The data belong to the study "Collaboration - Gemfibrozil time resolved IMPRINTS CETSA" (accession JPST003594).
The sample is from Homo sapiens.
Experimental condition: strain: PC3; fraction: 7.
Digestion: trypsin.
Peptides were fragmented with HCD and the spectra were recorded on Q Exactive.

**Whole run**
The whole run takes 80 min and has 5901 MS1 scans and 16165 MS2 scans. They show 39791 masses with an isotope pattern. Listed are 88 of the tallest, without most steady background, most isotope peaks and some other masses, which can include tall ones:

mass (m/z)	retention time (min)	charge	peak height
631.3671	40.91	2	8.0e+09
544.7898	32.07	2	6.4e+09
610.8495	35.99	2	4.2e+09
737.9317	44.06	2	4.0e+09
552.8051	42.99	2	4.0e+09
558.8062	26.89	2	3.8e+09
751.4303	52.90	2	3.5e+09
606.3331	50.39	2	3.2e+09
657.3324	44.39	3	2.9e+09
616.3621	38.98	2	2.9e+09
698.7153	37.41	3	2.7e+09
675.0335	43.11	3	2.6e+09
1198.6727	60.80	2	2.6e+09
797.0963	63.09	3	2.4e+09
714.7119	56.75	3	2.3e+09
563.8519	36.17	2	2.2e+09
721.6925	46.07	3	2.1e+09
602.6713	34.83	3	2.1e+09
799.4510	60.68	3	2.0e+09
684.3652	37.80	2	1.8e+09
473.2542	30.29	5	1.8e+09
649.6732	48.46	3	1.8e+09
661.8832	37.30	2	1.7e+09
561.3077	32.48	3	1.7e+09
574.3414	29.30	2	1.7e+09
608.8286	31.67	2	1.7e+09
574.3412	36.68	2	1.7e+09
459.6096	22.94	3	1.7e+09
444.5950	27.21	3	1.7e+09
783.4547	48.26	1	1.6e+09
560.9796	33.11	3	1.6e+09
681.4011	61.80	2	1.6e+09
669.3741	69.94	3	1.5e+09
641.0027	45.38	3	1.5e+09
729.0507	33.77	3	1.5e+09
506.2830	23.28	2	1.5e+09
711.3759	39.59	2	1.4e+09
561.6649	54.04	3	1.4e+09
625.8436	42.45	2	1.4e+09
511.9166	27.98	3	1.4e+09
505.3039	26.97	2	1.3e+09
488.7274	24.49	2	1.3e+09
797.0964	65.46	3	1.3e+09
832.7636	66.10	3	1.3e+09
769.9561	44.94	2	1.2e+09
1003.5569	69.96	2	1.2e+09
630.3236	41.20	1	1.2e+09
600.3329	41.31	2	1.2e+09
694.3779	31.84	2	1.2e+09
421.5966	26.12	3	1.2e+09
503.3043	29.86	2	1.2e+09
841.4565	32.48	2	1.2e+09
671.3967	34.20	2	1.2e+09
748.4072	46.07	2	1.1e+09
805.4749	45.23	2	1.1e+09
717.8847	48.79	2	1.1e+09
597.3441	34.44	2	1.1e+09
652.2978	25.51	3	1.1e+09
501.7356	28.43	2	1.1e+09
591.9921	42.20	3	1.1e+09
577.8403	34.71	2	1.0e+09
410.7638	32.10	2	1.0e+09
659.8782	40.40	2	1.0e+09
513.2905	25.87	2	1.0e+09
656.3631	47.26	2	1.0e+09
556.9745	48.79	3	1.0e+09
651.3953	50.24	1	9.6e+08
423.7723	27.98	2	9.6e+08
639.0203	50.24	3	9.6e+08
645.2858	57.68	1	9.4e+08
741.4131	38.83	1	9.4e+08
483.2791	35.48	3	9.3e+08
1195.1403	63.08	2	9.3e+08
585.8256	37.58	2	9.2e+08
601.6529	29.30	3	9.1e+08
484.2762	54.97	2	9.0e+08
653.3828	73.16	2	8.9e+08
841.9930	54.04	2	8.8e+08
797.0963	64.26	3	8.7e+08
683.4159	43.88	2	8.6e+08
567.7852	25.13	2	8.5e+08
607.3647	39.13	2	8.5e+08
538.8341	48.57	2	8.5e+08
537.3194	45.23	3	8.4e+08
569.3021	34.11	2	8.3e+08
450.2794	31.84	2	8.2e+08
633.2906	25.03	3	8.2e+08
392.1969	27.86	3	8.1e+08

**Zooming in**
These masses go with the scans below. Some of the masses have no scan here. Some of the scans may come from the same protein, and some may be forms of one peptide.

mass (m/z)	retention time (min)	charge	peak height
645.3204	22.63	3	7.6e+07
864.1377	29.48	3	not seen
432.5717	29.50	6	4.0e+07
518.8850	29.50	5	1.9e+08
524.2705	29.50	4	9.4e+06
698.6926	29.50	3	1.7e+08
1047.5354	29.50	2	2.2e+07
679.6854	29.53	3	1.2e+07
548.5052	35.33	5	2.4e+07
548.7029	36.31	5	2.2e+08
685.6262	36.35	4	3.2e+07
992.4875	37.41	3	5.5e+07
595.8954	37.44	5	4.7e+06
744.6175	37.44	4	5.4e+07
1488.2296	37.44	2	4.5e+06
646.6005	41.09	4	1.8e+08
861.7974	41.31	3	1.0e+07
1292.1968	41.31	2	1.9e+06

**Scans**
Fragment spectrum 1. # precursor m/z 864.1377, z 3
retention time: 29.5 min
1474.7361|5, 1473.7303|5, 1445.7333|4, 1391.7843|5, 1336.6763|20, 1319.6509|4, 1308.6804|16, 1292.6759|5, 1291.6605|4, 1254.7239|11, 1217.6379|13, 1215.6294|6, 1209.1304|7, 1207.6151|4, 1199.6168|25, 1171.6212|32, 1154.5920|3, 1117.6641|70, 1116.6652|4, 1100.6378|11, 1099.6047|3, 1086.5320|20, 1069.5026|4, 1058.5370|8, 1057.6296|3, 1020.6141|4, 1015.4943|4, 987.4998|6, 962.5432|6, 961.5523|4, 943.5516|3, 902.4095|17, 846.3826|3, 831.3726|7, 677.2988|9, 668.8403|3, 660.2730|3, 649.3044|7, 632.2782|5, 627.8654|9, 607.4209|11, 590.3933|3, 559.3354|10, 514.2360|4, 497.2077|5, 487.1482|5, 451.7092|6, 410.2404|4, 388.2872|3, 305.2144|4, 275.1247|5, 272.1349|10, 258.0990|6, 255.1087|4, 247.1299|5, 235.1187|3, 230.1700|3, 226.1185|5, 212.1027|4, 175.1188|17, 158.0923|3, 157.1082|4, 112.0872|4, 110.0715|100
First choice: RDQNYPGAIAIHHPNVAEK(tmtpro)R, 0.99
Ion assignments:
1474.7361|5 "b(13) isotope", 1473.7303|5 "b(13)", 1445.7333|4 "a(13)", 1391.7843|5 "y(9)", 1336.6763|20 "b(12)", 1319.6509|4 "b(12)-NH3", 1308.6804|16 "a(12)", 1292.6759|5 "none", 1291.6605|4 "none", 1254.7239|11 "y(8)", 1217.6379|13 "y(19) 2+", 1215.6294|6 "none", 1209.1304|7 "y(19)-NH3 2+", 1207.6151|4 "none", 1199.6168|25 "b(11)", 1171.6212|32 "a(11)", 1154.5920|3 "none", 1117.6641|70 "y(7)", 1116.6652|4 "none", 1100.6378|11 "y(7)-NH3", 1099.6047|3 "none", 1086.5320|20 "b(10)", 1069.5026|4 "b(10)-NH3", 1058.5370|8 "a(10)", 1057.6296|3 "none", 1020.6141|4 "y(6)", 1015.4943|4 "b(9)", 987.4998|6 "a(9)", 962.5432|6 "none", 961.5523|4 "none", 943.5516|3 "internal-PNVAEK(tmtpro)", 902.4095|17 "b(8)", 846.3826|3 "none", 831.3726|7 "b(7)", 677.2988|9 "b(5)", 668.8403|3 "b(12) 2+", 660.2730|3 "b(5)-NH3", 649.3044|7 "a(5)", 632.2782|5 "none", 627.8654|9 "y(8) 2+", 607.4209|11 "y(2)", 590.3933|3 "y(2)-NH3", 559.3354|10 "y(7) 2+", 514.2360|4 "b(4)", 497.2077|5 "b(4)-NH3", 487.1482|5 "none", 451.7092|6 "b(8) 2+", 410.2404|4 "internal-PGAIA", 388.2872|3 "none", 305.2144|4 "cleaved tag", 275.1247|5 "internal-HH", 272.1349|10 "b(2)", 258.0990|6 "none", 255.1087|4 "b(2)-NH3", 247.1299|5 "internal-HH-CO", 235.1187|3 "internal-HP", 230.1700|3 "none", 226.1185|5 "internal-PGA", 212.1027|4 "internal-PN", 175.1188|17 "y(1)", 158.0923|3 "y(1)-NH3", 157.1082|4 "y(1)-H2O", 112.0872|4 "imm R-NH3", 110.0715|100 "imm H"

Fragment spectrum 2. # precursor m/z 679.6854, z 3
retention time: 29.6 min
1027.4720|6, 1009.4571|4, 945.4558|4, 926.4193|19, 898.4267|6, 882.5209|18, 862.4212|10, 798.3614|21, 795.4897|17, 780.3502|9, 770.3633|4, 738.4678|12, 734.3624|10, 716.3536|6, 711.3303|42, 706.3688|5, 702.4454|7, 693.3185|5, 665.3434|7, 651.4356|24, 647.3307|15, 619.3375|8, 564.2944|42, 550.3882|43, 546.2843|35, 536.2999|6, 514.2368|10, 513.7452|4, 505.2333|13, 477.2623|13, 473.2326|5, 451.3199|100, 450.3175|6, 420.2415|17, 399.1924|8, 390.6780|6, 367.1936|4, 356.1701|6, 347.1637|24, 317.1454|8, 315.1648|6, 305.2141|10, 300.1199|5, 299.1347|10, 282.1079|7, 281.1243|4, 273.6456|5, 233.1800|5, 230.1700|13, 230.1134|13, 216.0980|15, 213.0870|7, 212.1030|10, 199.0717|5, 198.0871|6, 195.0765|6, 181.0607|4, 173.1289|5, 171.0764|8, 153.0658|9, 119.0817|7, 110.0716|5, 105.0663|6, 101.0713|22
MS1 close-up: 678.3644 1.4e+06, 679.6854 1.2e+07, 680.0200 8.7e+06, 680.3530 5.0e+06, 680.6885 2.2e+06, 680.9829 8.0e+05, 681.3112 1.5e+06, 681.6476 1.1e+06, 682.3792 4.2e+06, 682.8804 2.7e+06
First choice: (tmtpro)-DGSM(ox)SQTQSGSTVK(tmtpro), 0.99
Ion assignments:
1027.4720|6 "b(7)", 1009.4571|4 "b(7)-H2O", 945.4558|4 "none", 926.4193|19 "b(6)", 898.4267|6 "a(6)", 882.5209|18 "y(6)", 862.4212|10 "b(6)-CH4SO", 798.3614|21 "b(5)", 795.4897|17 "y(5)", 780.3502|9 "b(5)-H2O", 770.3633|4 "a(5)", 738.4678|12 "y(4)", 734.3624|10 "b(5)-CH4SO", 716.3536|6 "none", 711.3303|42 "b(4)", 706.3688|5 "none", 702.4454|7 "none", 693.3185|5 "b(4)-H2O", 665.3434|7 "none", 651.4356|24 "y(3)", 647.3307|15 "b(4)-CH4SO", 619.3375|8 "none", 564.2944|42 "b(3)", 550.3882|43 "y(2)", 546.2843|35 "b(3)-H2O", 536.2999|6 "a(3)", 514.2368|10 "none", 513.7452|4 "none", 505.2333|13 "none", 477.2623|13 "b(2)", 473.2326|5 "none", 451.3199|100 "y(1)", 450.3175|6 "none", 420.2415|17 "b(1)", 399.1924|8 "none", 390.6780|6 "none", 367.1936|4 "none", 356.1701|6 "none", 347.1637|24 "none", 317.1454|8 "internal-SQT", 315.1648|6 "none", 305.2141|10 "cleaved tag", 300.1199|5 "none", 299.1347|10 "internal-SQT-H2O", 282.1079|7 "none", 281.1243|4 "none", 273.6456|5 "none", 233.1800|5 "none", 230.1700|13 "none", 230.1134|13 "internal-QT", 216.0980|15 "internal-SQ", 213.0870|7 "none", 212.1030|10 "internal-QT-H2O", 199.0717|5 "none", 198.0871|6 "internal-SQ-H2O", 195.0765|6 "none", 181.0607|4 "none", 173.1289|5 "none", 171.0764|8 "none", 153.0658|9 "none", 119.0817|7 "none", 110.0716|5 "none", 105.0663|6 "none", 101.0713|22 "imm Q"

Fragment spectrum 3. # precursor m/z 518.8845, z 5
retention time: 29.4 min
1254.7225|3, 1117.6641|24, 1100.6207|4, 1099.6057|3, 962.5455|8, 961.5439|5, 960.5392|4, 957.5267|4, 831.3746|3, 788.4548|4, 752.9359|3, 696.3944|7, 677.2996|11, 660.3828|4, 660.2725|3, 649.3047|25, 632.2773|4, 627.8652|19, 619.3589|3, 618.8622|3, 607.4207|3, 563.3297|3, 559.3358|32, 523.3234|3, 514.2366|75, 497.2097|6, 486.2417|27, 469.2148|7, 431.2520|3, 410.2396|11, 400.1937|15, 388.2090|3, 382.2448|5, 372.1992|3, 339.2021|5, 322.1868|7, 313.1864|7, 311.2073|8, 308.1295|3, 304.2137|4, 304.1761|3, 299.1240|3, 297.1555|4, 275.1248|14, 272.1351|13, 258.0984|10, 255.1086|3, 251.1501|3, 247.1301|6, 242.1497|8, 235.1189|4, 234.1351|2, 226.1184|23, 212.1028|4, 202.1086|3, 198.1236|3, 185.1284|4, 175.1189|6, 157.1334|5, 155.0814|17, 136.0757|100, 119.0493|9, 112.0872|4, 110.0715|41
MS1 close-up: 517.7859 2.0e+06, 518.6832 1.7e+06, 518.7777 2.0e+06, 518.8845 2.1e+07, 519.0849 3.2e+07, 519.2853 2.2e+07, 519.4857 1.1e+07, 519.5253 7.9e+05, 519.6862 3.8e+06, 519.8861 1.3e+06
Same neutral mass as scan 1, in a different charge state and at about the same time. Recurring here: scan 1's b(5), b(7), y(1), y(2), y(7), y(7) 2+, y(8) and y(8) 2+.
First choice: RDQNYPGAIAIHHPNVAEK(tmtpro)R, 0.99
Ion assignments:
1254.7225|3 "y(8)", 1117.6641|24 "y(7)", 1100.6207|4 "none", 1099.6057|3 "none", 962.5455|8 "none", 961.5439|5 "none", 960.5392|4 "none", 957.5267|4 "none", 831.3746|3 "b(7)", 788.4548|4 "y(11) 2+", 752.9359|3 "y(10) 2+", 696.3944|7 "y(9) 2+", 677.2996|11 "b(5)", 660.3828|4 "none", 660.2725|3 "b(5)-NH3", 649.3047|25 "a(5)", 632.2773|4 "none", 627.8652|19 "y(8) 2+", 619.3589|3 "y(8)-H2O 2+ isotope", 618.8622|3 "y(8)-H2O 2+", 607.4207|3 "y(2)", 563.3297|3 "none", 559.3358|32 "y(7) 2+", 523.3234|3 "internal-PGAIAI", 514.2366|75 "b(4)", 497.2097|6 "b(4)-NH3", 486.2417|27 "a(4)", 469.2148|7 "none", 431.2520|3 "none", 410.2396|11 "internal-PGAIA", 400.1937|15 "b(3)", 388.2090|3 "internal-IHH", 382.2448|5 "none", 372.1992|3 "a(3)", 339.2021|5 "internal-PGAI", 322.1868|7 "internal-AIH", 313.1864|7 "internal-GAIA", 311.2073|8 "none", 308.1295|3 "none", 304.2137|4 "y(2) 2+", 304.1761|3 "none", 299.1240|3 "none", 297.1555|4 "none", 275.1248|14 "internal-HH", 272.1351|13 "b(2)", 258.0984|10 "none", 255.1086|3 "b(2)-NH3", 251.1501|3 "internal-IH", 247.1301|6 "internal-HH-CO", 242.1497|8 "internal-GAI", 235.1189|4 "internal-HP", 234.1351|2 "none", 226.1184|23 "internal-PGA", 212.1028|4 "internal-PN", 202.1086|3 "none", 198.1236|3 "none", 185.1284|4 "internal-AI", 175.1189|6 "y(1)", 157.1334|5 "internal-AI-CO", 155.0814|17 "internal-PG", 136.0757|100 "imm Y", 119.0493|9 "none", 112.0872|4 "imm R-NH3", 110.0715|41 "imm H"

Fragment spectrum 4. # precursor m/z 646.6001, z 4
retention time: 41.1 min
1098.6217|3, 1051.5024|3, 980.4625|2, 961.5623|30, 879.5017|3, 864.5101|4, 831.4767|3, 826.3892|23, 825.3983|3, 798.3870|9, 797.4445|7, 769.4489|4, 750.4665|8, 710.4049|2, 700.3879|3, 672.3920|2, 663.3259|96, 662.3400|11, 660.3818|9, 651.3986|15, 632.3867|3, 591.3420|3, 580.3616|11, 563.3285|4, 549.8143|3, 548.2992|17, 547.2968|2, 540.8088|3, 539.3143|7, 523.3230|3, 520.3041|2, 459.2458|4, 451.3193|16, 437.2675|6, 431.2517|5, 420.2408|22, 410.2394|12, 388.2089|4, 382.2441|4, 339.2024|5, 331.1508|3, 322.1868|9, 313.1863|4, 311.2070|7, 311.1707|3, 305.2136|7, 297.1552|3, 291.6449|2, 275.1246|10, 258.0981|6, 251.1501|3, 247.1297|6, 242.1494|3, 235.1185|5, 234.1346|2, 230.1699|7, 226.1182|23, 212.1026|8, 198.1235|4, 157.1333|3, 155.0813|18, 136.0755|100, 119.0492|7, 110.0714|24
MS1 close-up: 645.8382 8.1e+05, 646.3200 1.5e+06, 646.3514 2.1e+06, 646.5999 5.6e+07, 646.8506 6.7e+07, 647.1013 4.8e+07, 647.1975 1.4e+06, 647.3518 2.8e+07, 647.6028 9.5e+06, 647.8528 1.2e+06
First choice: (tmtpro)-DQN(deam)YPGAIAIHHPNVAEK(tmtpro), 0.98
Ion assignments:
1098.6217|3 "y(7)", 1051.5024|3 "b(7)", 980.4625|2 "b(6)", 961.5623|30 "y(6)", 879.5017|3 "y(14) 2+", 864.5101|4 "y(5)", 831.4767|3 "none", 826.3892|23 "b(4)", 825.3983|3 "none", 798.3870|9 "none", 797.4445|7 "none", 769.4489|4 "none", 750.4665|8 "y(4)", 710.4049|2 "y(10) 2+", 700.3879|3 "none", 672.3920|2 "none", 663.3259|96 "b(3)", 662.3400|11 "none", 660.3818|9 "none", 651.3986|15 "y(3)", 632.3867|3 "none", 591.3420|3 "none", 580.3616|11 "y(2)", 563.3285|4 "none", 549.8143|3 "y(7) 2+", 548.2992|17 "b(2)", 547.2968|2 "none", 540.8088|3 "y(7)-H2O 2+", 539.3143|7 "none", 523.3230|3 "internal-PGAIAI", 520.3041|2 "a(2)", 459.2458|4 "internal-AIHH", 451.3193|16 "y(1)", 437.2675|6 "none", 431.2517|5 "none", 420.2408|22 "b(1)", 410.2394|12 "internal-PGAIA", 388.2089|4 "internal-IHH", 382.2441|4 "none", 339.2024|5 "internal-PGAI", 331.1508|3 "none", 322.1868|9 "internal-AIH", 313.1863|4 "internal-GAIA", 311.2070|7 "none", 311.1707|3 "internal-PNV", 305.2136|7 "cleaved tag", 297.1552|3 "none", 291.6449|2 "none", 275.1246|10 "internal-HH", 258.0981|6 "none", 251.1501|3 "internal-IH", 247.1297|6 "internal-HH-CO", 242.1494|3 "internal-GAI", 235.1185|5 "internal-HP", 234.1346|2 "none", 230.1699|7 "none", 226.1182|23 "internal-PGA", 212.1026|8 "internal-PN", 198.1235|4 "none", 157.1333|3 "none", 155.0813|18 "internal-PG", 136.0755|100 "imm Y", 119.0492|7 "none", 110.0714|24 "imm H"

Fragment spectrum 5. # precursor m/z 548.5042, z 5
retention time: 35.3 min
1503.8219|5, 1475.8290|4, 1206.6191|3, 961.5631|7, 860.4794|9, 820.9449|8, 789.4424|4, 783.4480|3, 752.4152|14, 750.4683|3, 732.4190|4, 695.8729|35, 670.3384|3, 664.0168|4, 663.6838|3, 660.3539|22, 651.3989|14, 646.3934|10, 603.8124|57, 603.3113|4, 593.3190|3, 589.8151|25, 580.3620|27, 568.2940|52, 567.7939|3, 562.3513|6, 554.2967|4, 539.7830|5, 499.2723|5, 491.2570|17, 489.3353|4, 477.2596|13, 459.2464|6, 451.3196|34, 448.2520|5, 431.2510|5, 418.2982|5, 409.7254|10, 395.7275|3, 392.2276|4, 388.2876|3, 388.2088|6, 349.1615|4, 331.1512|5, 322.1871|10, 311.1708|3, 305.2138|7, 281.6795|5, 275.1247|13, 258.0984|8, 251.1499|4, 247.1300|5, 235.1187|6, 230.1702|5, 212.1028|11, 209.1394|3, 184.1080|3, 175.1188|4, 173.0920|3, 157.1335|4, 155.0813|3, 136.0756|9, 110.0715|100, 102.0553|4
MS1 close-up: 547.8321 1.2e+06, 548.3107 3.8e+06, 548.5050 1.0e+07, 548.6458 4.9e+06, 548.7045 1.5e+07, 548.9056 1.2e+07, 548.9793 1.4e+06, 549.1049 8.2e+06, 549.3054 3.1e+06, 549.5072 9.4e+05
Relative to scan 4, this peptide measures about 155.11 Da heavier. Recurring here: scan 4's y(1), y(2), y(3), y(4) and y(6). Shifted by that mass: scan 4's b(7) to 1206.62 (b(8) here).
First choice: (tmtpro)-RDQNYPGAIAIHHPNVAEK(tmtpro), 0.99
Ion assignments:
1503.8219|5 "b(11)", 1475.8290|4 "a(11)", 1206.6191|3 "b(8)", 961.5631|7 "y(6)", 860.4794|9 "none", 820.9449|8 "b(12) 2+", 789.4424|4 "none", 783.4480|3 "none", 752.4152|14 "b(11) 2+", 750.4683|3 "y(4)", 732.4190|4 "none", 695.8729|35 "b(10) 2+", 670.3384|3 "none", 664.0168|4 "b(15) 3+ isotope", 663.6838|3 "b(15) 3+", 660.3539|22 "b(9) 2+", 651.3989|14 "y(3)", 646.3934|10 "none", 603.8124|57 "b(8) 2+", 603.3113|4 "none", 593.3190|3 "b(13) 3+", 589.8151|25 "none", 580.3620|27 "y(2)", 568.2940|52 "b(7) 2+", 567.7939|3 "none", 562.3513|6 "y(2)-H2O", 554.2967|4 "none", 539.7830|5 "b(6) 2+", 499.2723|5 "none", 491.2570|17 "b(5) 2+", 489.3353|4 "none", 477.2596|13 "none", 459.2464|6 "internal-AIHH", 451.3196|34 "y(1)", 448.2520|5 "none", 431.2510|5 "none", 418.2982|5 "none", 409.7254|10 "b(4) 2+", 395.7275|3 "none", 392.2276|4 "none", 388.2876|3 "none", 388.2088|6 "internal-IHH", 349.1615|4 "internal-HPN", 331.1512|5 "none", 322.1871|10 "internal-AIH", 311.1708|3 "internal-PNV", 305.2138|7 "cleaved tag", 281.6795|5 "y(2)-H2O 2+", 275.1247|13 "internal-HH", 258.0984|8 "none", 251.1499|4 "internal-IH", 247.1300|5 "internal-HH-CO", 235.1187|6 "internal-HP", 230.1702|5 "none", 212.1028|11 "internal-PN", 209.1394|3 "none", 184.1080|3 "internal-PN-CO", 175.1188|4 "none", 173.0920|3 "none", 157.1335|4 "none", 155.0813|3 "internal-PG", 136.0756|9 "imm Y", 110.0715|100 "imm H", 102.0553|4 "imm E"
Further peaks fit a co-eluting peptide: (tmtpro)-LAQDGAHVVVSSR, 3+, precursor 548.31. Ions: y(1) 175.12, y(4) 448.25, b(2) 489.34, b(4) 732.42, y(7) 783.45, b(5) 789.44, b(6) 860.48

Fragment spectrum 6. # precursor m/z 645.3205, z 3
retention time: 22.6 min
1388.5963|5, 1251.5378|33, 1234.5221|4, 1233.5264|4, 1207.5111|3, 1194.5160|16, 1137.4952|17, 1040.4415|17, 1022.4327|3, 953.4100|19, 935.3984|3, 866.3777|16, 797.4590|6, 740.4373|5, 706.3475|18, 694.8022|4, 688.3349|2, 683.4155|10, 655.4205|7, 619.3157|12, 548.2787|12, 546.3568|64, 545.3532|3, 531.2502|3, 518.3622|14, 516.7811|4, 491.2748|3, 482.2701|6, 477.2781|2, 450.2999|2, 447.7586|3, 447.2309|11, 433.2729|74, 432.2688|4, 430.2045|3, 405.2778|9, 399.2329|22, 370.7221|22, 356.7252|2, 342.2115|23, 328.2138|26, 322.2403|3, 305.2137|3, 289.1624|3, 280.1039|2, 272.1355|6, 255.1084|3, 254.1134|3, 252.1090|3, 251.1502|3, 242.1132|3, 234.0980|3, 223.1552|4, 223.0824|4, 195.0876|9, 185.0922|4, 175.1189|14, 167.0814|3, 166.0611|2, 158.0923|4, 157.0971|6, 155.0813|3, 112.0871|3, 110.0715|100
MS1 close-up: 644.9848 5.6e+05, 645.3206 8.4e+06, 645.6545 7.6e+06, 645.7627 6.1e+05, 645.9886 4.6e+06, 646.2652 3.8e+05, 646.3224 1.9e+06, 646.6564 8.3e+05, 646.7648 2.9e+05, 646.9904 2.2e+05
First choice: (tmtpro)-QLHGGPSSC(cam)SATGTNR, 0.99
Ion assignments:
1388.5963|5 "y(14)", 1251.5378|33 "y(13)", 1234.5221|4 "y(13)-NH3", 1233.5264|4 "y(13)-H2O", 1207.5111|3 "none", 1194.5160|16 "y(12)", 1137.4952|17 "y(11)", 1040.4415|17 "y(10)", 1022.4327|3 "y(10)-H2O", 953.4100|19 "y(9)", 935.3984|3 "y(9)-H2O", 866.3777|16 "y(8)", 797.4590|6 "b(5)", 740.4373|5 "b(4)", 706.3475|18 "y(7)", 694.8022|4 "y(14) 2+", 688.3349|2 "y(7)-H2O", 683.4155|10 "b(3)", 655.4205|7 "a(3)", 619.3157|12 "y(6)", 548.2787|12 "y(5)", 546.3568|64 "b(2)", 545.3532|3 "none", 531.2502|3 "y(5)-NH3", 518.3622|14 "a(2)", 516.7811|4 "none", 491.2748|3 "b(7) 2+", 482.2701|6 "b(7)-H2O 2+", 477.2781|2 "none", 450.2999|2 "none", 447.7586|3 "b(6) 2+", 447.2309|11 "y(4)", 433.2729|74 "b(1)", 432.2688|4 "none", 430.2045|3 "y(4)-NH3", 405.2778|9 "a(1)", 399.2329|22 "b(5) 2+", 370.7221|22 "b(4) 2+", 356.7252|2 "none", 342.2115|23 "b(3) 2+", 328.2138|26 "none", 322.2403|3 "none", 305.2137|3 "cleaved tag", 289.1624|3 "y(2)", 280.1039|2 "none", 272.1355|6 "y(2)-NH3", 255.1084|3 "none", 254.1134|3 "none", 252.1090|3 "internal-HGG", 251.1502|3 "internal-LH", 242.1132|3 "internal-GPS", 234.0980|3 "none", 223.1552|4 "internal-LH-CO", 223.0824|4 "none", 195.0876|9 "internal-HG", 185.0922|4 "internal-PS", 175.1189|14 "y(1)", 167.0814|3 "internal-PS-H2O", 166.0611|2 "none", 158.0923|4 "y(1)-NH3", 157.0971|6 "internal-PS-CO", 155.0813|3 "internal-GP", 112.0871|3 "imm R-NH3", 110.0715|100 "imm H"

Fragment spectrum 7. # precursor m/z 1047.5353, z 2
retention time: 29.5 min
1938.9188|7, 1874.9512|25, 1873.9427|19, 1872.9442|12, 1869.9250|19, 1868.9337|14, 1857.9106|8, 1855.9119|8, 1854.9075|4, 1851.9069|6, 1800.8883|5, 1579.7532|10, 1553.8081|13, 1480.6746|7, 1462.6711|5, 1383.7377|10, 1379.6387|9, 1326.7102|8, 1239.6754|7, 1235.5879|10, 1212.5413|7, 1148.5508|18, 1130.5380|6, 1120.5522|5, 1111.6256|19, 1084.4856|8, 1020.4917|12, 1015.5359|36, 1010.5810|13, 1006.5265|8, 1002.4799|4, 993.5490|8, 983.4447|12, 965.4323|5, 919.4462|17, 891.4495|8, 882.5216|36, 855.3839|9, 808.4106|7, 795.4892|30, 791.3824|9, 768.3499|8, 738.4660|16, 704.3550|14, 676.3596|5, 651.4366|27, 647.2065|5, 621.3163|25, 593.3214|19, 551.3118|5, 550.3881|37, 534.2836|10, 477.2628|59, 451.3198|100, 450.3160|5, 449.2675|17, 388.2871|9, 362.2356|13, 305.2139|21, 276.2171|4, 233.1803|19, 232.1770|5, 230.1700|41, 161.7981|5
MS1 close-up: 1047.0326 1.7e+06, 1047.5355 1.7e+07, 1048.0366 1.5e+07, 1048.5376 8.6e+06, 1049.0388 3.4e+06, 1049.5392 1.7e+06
Compared with scan 2, the neutral mass is about 57.02 Da heavier. Shared peaks include that scan's y(1), y(2), y(3), y(4), y(5) and y(6). Moved by the same mass: that scan's b(1) to 477.26 (b(2) here), b(2) to 534.28 (b(3) here), b(3) to 621.32 (b(4) here), b(4) to 768.35 (b(5) here), b(5) to 855.38 (b(6) here).
First choice: (tmtpro)-GDGSM(ox)SQTQSGSTVK(tmtpro), 0.99
Ion assignments:
1938.9188|7 "none", 1874.9512|25 "none", 1873.9427|19 "none", 1872.9442|12 "none", 1869.9250|19 "none", 1868.9337|14 "none", 1857.9106|8 "none", 1855.9119|8 "none", 1854.9075|4 "none", 1851.9069|6 "none", 1800.8883|5 "none", 1579.7532|10 "b(14)-CH4SO", 1553.8081|13 "y(13)-CH4SO", 1480.6746|7 "b(13)-CH4SO", 1462.6711|5 "none", 1383.7377|10 "none", 1379.6387|9 "b(12)-CH4SO", 1326.7102|8 "y(10)", 1239.6754|7 "y(9)", 1235.5879|10 "b(10)-CH4SO", 1212.5413|7 "b(9)", 1148.5508|18 "b(9)-CH4SO", 1130.5380|6 "none", 1120.5522|5 "none", 1111.6256|19 "y(8)", 1084.4856|8 "b(8)", 1020.4917|12 "b(8)-CH4SO", 1015.5359|36 "precursor-CH4SO 2+", 1010.5810|13 "y(7)", 1006.5265|8 "none", 1002.4799|4 "none", 993.5490|8 "y(7)-NH3", 983.4447|12 "b(7)", 965.4323|5 "b(7)-H2O", 919.4462|17 "b(7)-CH4SO", 891.4495|8 "none", 882.5216|36 "y(6)", 855.3839|9 "b(6)", 808.4106|7 "none", 795.4892|30 "y(5)", 791.3824|9 "b(6)-CH4SO", 768.3499|8 "b(5)", 738.4660|16 "y(4)", 704.3550|14 "b(5)-CH4SO", 676.3596|5 "none", 651.4366|27 "y(3)", 647.2065|5 "none", 621.3163|25 "b(4)", 593.3214|19 "a(4)", 551.3118|5 "none", 550.3881|37 "y(2)", 534.2836|10 "b(3)", 477.2628|59 "b(2)", 451.3198|100 "y(1)", 450.3160|5 "none", 449.2675|17 "a(2)", 388.2871|9 "none", 362.2356|13 "b(1)", 305.2139|21 "cleaved tag", 276.2171|4 "none", 233.1803|19 "none", 232.1770|5 "none", 230.1700|41 "none", 161.7981|5 "none"

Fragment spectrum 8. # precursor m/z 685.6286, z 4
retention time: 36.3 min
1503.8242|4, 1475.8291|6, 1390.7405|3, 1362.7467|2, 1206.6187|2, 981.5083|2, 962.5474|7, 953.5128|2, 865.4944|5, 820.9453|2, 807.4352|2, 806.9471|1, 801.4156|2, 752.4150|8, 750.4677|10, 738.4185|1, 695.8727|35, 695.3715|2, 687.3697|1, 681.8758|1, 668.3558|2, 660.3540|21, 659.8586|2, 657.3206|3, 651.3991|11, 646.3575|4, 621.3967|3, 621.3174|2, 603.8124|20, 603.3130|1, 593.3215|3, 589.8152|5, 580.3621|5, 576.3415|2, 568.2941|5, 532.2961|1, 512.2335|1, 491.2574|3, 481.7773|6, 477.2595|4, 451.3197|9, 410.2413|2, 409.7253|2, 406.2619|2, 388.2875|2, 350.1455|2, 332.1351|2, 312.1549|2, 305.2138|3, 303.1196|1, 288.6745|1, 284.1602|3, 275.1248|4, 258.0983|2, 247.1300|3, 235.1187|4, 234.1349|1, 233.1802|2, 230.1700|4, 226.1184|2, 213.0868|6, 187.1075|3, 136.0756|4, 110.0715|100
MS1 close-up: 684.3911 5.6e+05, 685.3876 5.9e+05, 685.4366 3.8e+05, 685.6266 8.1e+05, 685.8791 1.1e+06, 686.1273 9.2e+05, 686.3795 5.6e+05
Against scan 5, this peptide measures about 1.00 Da heavier. Recurring here: that scan's b(11), b(11) 2+, b(12) 2+, b(13) 3+, y(1), y(2), y(3) and y(4). Moved by the same mass: that scan's y(6) to 962.55.
First choice: (tmtpro)-RDQNYPGAIAIHHPN(deam)VAEK(tmtpro), 0.99
Ion assignments:
1503.8242|4 "b(11)", 1475.8291|6 "a(11)", 1390.7405|3 "b(10)", 1362.7467|2 "a(10)", 1206.6187|2 "b(8)", 981.5083|2 "b(5)", 962.5474|7 "y(6)", 953.5128|2 "a(5)", 865.4944|5 "y(5)", 820.9453|2 "b(12) 2+", 807.4352|2 "none", 806.9471|1 "none", 801.4156|2 "b(4)-NH3", 752.4150|8 "b(11) 2+", 750.4677|10 "y(4)", 738.4185|1 "none", 695.8727|35 "b(10) 2+", 695.3715|2 "none", 687.3697|1 "b(3)-NH3", 681.8758|1 "none", 668.3558|2 "none", 660.3540|21 "b(9) 2+", 659.8586|2 "none", 657.3206|3 "none", 651.3991|11 "y(3)", 646.3575|4 "none", 621.3967|3 "none", 621.3174|2 "none", 603.8124|20 "b(8) 2+", 603.3130|1 "none", 593.3215|3 "b(13) 3+", 589.8152|5 "none", 580.3621|5 "y(2)", 576.3415|2 "b(2)", 568.2941|5 "b(7) 2+", 532.2961|1 "none", 512.2335|1 "internal-PN(deam)VAE", 491.2574|3 "b(5) 2+", 481.7773|6 "y(6) 2+", 477.2595|4 "none", 451.3197|9 "y(1)", 410.2413|2 "internal-PGAIA", 409.7253|2 "b(4) 2+", 406.2619|2 "none", 388.2875|2 "none", 350.1455|2 "internal-HPN(deam)", 332.1351|2 "none", 312.1549|2 "internal-PN(deam)V", 305.2138|3 "cleaved tag", 303.1196|1 "none", 288.6745|1 "b(2) 2+", 284.1602|3 "none", 275.1248|4 "internal-HH", 258.0983|2 "none", 247.1300|3 "internal-HH-CO", 235.1187|4 "internal-HP", 234.1349|1 "none", 233.1802|2 "none", 230.1700|4 "none", 226.1184|2 "internal-PGA", 213.0868|6 "internal-PN(deam)", 187.1075|3 "none", 136.0756|4 "imm Y", 110.0715|100 "imm H"

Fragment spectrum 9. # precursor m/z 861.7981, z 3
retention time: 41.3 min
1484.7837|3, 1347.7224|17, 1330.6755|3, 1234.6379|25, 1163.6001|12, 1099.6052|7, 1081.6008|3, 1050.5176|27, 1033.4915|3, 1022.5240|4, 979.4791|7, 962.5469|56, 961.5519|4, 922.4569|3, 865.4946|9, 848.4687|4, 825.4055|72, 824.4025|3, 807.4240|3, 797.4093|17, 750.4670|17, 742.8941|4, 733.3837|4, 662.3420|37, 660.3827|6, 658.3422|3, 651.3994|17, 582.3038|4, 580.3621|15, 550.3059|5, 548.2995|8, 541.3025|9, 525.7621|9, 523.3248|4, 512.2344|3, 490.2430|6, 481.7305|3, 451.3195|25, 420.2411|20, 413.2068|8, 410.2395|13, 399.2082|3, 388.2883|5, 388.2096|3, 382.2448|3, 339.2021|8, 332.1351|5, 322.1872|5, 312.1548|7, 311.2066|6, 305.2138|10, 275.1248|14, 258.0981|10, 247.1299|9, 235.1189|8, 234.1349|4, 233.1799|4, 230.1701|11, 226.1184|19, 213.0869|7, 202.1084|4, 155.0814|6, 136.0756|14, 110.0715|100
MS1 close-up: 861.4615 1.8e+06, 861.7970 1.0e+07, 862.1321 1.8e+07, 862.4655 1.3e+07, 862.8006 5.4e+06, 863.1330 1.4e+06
The same neutral mass as scan 4, at another charge and at about the same time. A modification may sit on another residue here, which would move the fragments between the two sites. Shared peaks include scan 4's b(1), b(2), y(1), y(2), y(3) and y(4).
First choice: (tmtpro)-DQNYPGAIAIHHPN(deam)VAEK(tmtpro), 0.99
Ion assignments:
1484.7837|3 "b(11)", 1347.7224|17 "b(10)", 1330.6755|3 "none", 1234.6379|25 "b(9)", 1163.6001|12 "b(8)", 1099.6052|7 "y(7)", 1081.6008|3 "y(7)-H2O", 1050.5176|27 "b(7)", 1033.4915|3 "b(7)-NH3", 1022.5240|4 "a(7)", 979.4791|7 "b(6)", 962.5469|56 "y(6)", 961.5519|4 "none", 922.4569|3 "b(5)", 865.4946|9 "y(5)", 848.4687|4 "y(5)-NH3", 825.4055|72 "b(4)", 824.4025|3 "none", 807.4240|3 "none", 797.4093|17 "a(4)", 750.4670|17 "y(4)", 742.8941|4 "b(11) 2+", 733.3837|4 "none", 662.3420|37 "b(3)", 660.3827|6 "none", 658.3422|3 "none", 651.3994|17 "y(3)", 582.3038|4 "none", 580.3621|15 "y(2)", 550.3059|5 "y(7) 2+", 548.2995|8 "b(2)", 541.3025|9 "y(7)-H2O 2+", 525.7621|9 "none", 523.3248|4 "internal-PGAIAI", 512.2344|3 "internal-PN(deam)VAE", 490.2430|6 "none", 481.7305|3 "none", 451.3195|25 "y(1)", 420.2411|20 "b(1)", 413.2068|8 "none", 410.2395|13 "internal-PGAIA", 399.2082|3 "none", 388.2883|5 "none", 388.2096|3 "internal-IHH", 382.2448|3 "none", 339.2021|8 "internal-PGAI", 332.1351|5 "none", 322.1872|5 "internal-AIH", 312.1548|7 "internal-PN(deam)V", 311.2066|6 "none", 305.2138|10 "cleaved tag", 275.1248|14 "internal-HH", 258.0981|10 "none", 247.1299|9 "internal-HH-CO", 235.1189|8 "internal-HP", 234.1349|4 "none", 233.1799|4 "none", 230.1701|11 "none", 226.1184|19 "internal-PGA", 213.0869|7 "internal-PN(deam)", 202.1084|4 "none", 155.0814|6 "internal-PG", 136.0756|14 "imm Y", 110.0715|100 "imm H"

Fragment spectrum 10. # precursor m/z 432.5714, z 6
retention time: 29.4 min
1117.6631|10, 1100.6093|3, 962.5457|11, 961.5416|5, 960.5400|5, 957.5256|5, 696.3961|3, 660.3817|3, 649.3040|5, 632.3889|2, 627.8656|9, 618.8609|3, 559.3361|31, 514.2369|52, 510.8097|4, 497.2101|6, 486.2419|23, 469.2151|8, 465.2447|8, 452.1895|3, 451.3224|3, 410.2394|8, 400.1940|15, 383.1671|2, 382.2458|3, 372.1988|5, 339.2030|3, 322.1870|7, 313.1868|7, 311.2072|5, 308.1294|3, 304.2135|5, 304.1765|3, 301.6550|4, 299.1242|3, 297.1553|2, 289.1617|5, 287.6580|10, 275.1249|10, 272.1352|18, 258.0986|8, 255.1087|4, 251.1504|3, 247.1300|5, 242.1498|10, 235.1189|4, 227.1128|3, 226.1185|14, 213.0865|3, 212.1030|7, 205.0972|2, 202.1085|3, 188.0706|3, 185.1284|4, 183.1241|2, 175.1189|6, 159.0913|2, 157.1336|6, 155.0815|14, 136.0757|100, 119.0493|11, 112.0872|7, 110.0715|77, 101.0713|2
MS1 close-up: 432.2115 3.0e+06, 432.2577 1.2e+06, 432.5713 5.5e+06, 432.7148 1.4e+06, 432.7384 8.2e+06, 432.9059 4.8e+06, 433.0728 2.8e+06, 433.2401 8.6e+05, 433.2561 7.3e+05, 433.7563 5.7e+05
Same neutral mass as scan 3, at another charge and at about the same time. Recurring here: scan 3's b(3), b(4), y(1), y(2) 2+, y(7), y(7) 2+, y(8) 2+ and y(9) 2+.
First choice: RDQNYPGAIAIHHPNVAEK(tmtpro)R, 0.90
Ion assignments:
1117.6631|10 "y(7)", 1100.6093|3 "none", 962.5457|11 "none", 961.5416|5 "none", 960.5400|5 "none", 957.5256|5 "none", 696.3961|3 "y(9) 2+", 660.3817|3 "none", 649.3040|5 "none", 632.3889|2 "none", 627.8656|9 "y(8) 2+", 618.8609|3 "y(8)-H2O 2+", 559.3361|31 "y(7) 2+", 514.2369|52 "b(4)", 510.8097|4 "y(6) 2+", 497.2101|6 "b(4)-NH3", 486.2419|23 "a(4)", 469.2151|8 "none", 465.2447|8 "none", 452.1895|3 "none", 451.3224|3 "none", 410.2394|8 "internal-PGAIA", 400.1940|15 "b(3)", 383.1671|2 "b(3)-NH3", 382.2458|3 "none", 372.1988|5 "a(3)", 339.2030|3 "internal-PGAI", 322.1870|7 "internal-AIH", 313.1868|7 "internal-GAIA", 311.2072|5 "none", 308.1294|3 "none", 304.2135|5 "y(2) 2+", 304.1765|3 "none", 301.6550|4 "none", 299.1242|3 "none", 297.1553|2 "none", 289.1617|5 "none", 287.6580|10 "none", 275.1249|10 "internal-HH", 272.1352|18 "b(2)", 258.0986|8 "none", 255.1087|4 "b(2)-NH3", 251.1504|3 "internal-IH", 247.1300|5 "internal-HH-CO", 242.1498|10 "internal-GAI", 235.1189|4 "internal-HP", 227.1128|3 "none", 226.1185|14 "internal-PGA", 213.0865|3 "none", 212.1030|7 "internal-PN", 205.0972|2 "none", 202.1085|3 "none", 188.0706|3 "none", 185.1284|4 "internal-AI", 183.1241|2 "none", 175.1189|6 "y(1)", 159.0913|2 "none", 157.1336|6 "internal-AI-CO", 155.0815|14 "internal-PG", 136.0757|100 "imm Y", 119.0493|11 "none", 112.0872|7 "imm R-NH3", 110.0715|77 "imm H", 101.0713|2 "imm Q"

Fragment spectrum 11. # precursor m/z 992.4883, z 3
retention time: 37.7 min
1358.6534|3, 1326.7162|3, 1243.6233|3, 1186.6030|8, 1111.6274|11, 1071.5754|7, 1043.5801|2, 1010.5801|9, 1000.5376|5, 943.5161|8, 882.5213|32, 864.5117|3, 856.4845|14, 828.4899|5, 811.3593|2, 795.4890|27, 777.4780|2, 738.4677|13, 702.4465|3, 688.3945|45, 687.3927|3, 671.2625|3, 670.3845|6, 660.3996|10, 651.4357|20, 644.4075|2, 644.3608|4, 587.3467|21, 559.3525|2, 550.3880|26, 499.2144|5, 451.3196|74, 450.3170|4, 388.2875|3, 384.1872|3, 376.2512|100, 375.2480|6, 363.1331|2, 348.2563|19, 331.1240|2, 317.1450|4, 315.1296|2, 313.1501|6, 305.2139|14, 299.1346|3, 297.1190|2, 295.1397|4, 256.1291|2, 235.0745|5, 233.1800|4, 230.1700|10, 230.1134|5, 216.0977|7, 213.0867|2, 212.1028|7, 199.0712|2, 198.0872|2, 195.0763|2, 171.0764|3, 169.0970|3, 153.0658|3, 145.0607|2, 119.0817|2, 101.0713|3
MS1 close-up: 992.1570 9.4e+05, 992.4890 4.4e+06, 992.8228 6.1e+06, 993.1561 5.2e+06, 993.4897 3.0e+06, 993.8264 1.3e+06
Compared with scan 7, this peptide measures about 881.39 Da heavier. Recurring here: scan 7's y(2), y(3), y(4), y(5), y(6), y(7), y(8) and y(10). Shifted by that mass: that scan's b(1) to 1243.62 (b(11) here), b(2) to 1358.65 (b(12) here).
First choice: (tmtpro)-APNTPASGAN(deam)GDGSM(ox)SQTQSGSTVK(tmtpro), 0.99
Ion assignments:
1358.6534|3 "b(12)", 1326.7162|3 "y(10)", 1243.6233|3 "b(11)", 1186.6030|8 "b(10)", 1111.6274|11 "y(8)", 1071.5754|7 "b(9)", 1043.5801|2 "a(9)", 1010.5801|9 "y(7)", 1000.5376|5 "b(8)", 943.5161|8 "b(7)", 882.5213|32 "y(6)", 864.5117|3 "y(6)-H2O", 856.4845|14 "b(6)", 828.4899|5 "a(6)", 811.3593|2 "none", 795.4890|27 "y(5)", 777.4780|2 "y(5)-H2O", 738.4677|13 "y(4)", 702.4465|3 "none", 688.3945|45 "b(4)", 687.3927|3 "none", 671.2625|3 "none", 670.3845|6 "b(4)-H2O", 660.3996|10 "a(4)", 651.4357|20 "y(3)", 644.4075|2 "none", 644.3608|4 "none", 587.3467|21 "b(3)", 559.3525|2 "a(3)", 550.3880|26 "y(2)", 499.2144|5 "internal-PASGAN(deam)", 451.3196|74 "y(1)", 450.3170|4 "none", 388.2875|3 "none", 384.1872|3 "internal-NTPA", 376.2512|100 "b(1)", 375.2480|6 "none", 363.1331|2 "internal-M(ox)SQ", 348.2563|19 "a(1)", 331.1240|2 "internal-SGAN(deam)", 317.1450|4 "internal-SQT", 315.1296|2 "none", 313.1501|6 "internal-PNT", 305.2139|14 "cleaved tag", 299.1346|3 "internal-SQT-H2O", 297.1190|2 "none", 295.1397|4 "internal-PNT-H2O", 256.1291|2 "internal-PAS", 235.0745|5 "internal-SM(ox)", 233.1800|4 "none", 230.1700|10 "none", 230.1134|5 "internal-QT", 216.0977|7 "internal-NT", 213.0867|2 "none", 212.1028|7 "internal-PN", 199.0712|2 "none", 198.0872|2 "internal-NT-H2O", 195.0763|2 "none", 171.0764|3 "none", 169.0970|3 "internal-PA", 153.0658|3 "none", 145.0607|2 "internal-SG", 119.0817|2 "none", 101.0713|3 "imm Q"

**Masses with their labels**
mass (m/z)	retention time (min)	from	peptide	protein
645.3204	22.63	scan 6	(tmtpro)-QLHGGPSSC(cam)SATGTNR	Protease 1 (P15636) of Achromobacter lyticus, a contaminant
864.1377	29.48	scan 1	RDQNYPGAIAIHHPNVAEK(tmtpro)R	Protease 1 (P15636) of Achromobacter lyticus, a contaminant
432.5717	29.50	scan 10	RDQNYPGAIAIHHPNVAEK(tmtpro)R	Protease 1 (P15636) of Achromobacter lyticus, a contaminant
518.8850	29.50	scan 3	RDQNYPGAIAIHHPNVAEK(tmtpro)R	Protease 1 (P15636) of Achromobacter lyticus, a contaminant
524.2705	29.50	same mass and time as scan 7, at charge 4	(tmtpro)-GDGSM(ox)SQTQSGSTVK(tmtpro)	Protease 1 (P15636) of Achromobacter lyticus, a contaminant
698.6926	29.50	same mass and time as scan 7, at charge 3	(tmtpro)-GDGSM(ox)SQTQSGSTVK(tmtpro)	Protease 1 (P15636) of Achromobacter lyticus, a contaminant
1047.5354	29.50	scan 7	(tmtpro)-GDGSM(ox)SQTQSGSTVK(tmtpro)	Protease 1 (P15636) of Achromobacter lyticus, a contaminant
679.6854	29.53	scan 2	(tmtpro)-DGSM(ox)SQTQSGSTVK(tmtpro)	Protease 1 (P15636) of Achromobacter lyticus, a contaminant
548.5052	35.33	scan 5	(tmtpro)-RDQNYPGAIAIHHPNVAEK(tmtpro)	Protease 1 (P15636) of Achromobacter lyticus, a contaminant
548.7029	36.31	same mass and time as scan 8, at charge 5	(tmtpro)-RDQNYPGAIAIHHPN(deam)VAEK(tmtpro)	Protease 1 (P15636) of Achromobacter lyticus, a contaminant
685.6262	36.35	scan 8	(tmtpro)-RDQNYPGAIAIHHPN(deam)VAEK(tmtpro)	Protease 1 (P15636) of Achromobacter lyticus, a contaminant
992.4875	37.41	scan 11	(tmtpro)-APNTPASGAN(deam)GDGSM(ox)SQTQSGSTVK(tmtpro)	Protease 1 (P15636) of Achromobacter lyticus, a contaminant
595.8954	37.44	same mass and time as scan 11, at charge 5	(tmtpro)-APNTPASGAN(deam)GDGSM(ox)SQTQSGSTVK(tmtpro)	Protease 1 (P15636) of Achromobacter lyticus, a contaminant
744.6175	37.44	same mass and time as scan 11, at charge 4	(tmtpro)-APNTPASGAN(deam)GDGSM(ox)SQTQSGSTVK(tmtpro)	Protease 1 (P15636) of Achromobacter lyticus, a contaminant
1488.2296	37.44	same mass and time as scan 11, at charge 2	(tmtpro)-APNTPASGAN(deam)GDGSM(ox)SQTQSGSTVK(tmtpro)	Protease 1 (P15636) of Achromobacter lyticus, a contaminant
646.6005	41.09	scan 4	(tmtpro)-DQN(deam)YPGAIAIHHPNVAEK(tmtpro)	Protease 1 (P15636) of Achromobacter lyticus, a contaminant
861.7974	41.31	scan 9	(tmtpro)-DQNYPGAIAIHHPN(deam)VAEK(tmtpro)	Protease 1 (P15636) of Achromobacter lyticus, a contaminant
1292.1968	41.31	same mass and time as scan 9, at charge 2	(tmtpro)-DQNYPGAIAIHHPN(deam)VAEK(tmtpro)	Protease 1 (P15636) of Achromobacter lyticus, a contaminant

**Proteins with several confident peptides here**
- Scans 1, 2, 3, 4, 5, 6, 7, 8, 9, 10 and 11: 7 peptides of Protease 1 (P15636, Achromobacter lyticus), a common contaminant. These scans cover residues 287-311, 342-361 and 413-428 of its 653 residues.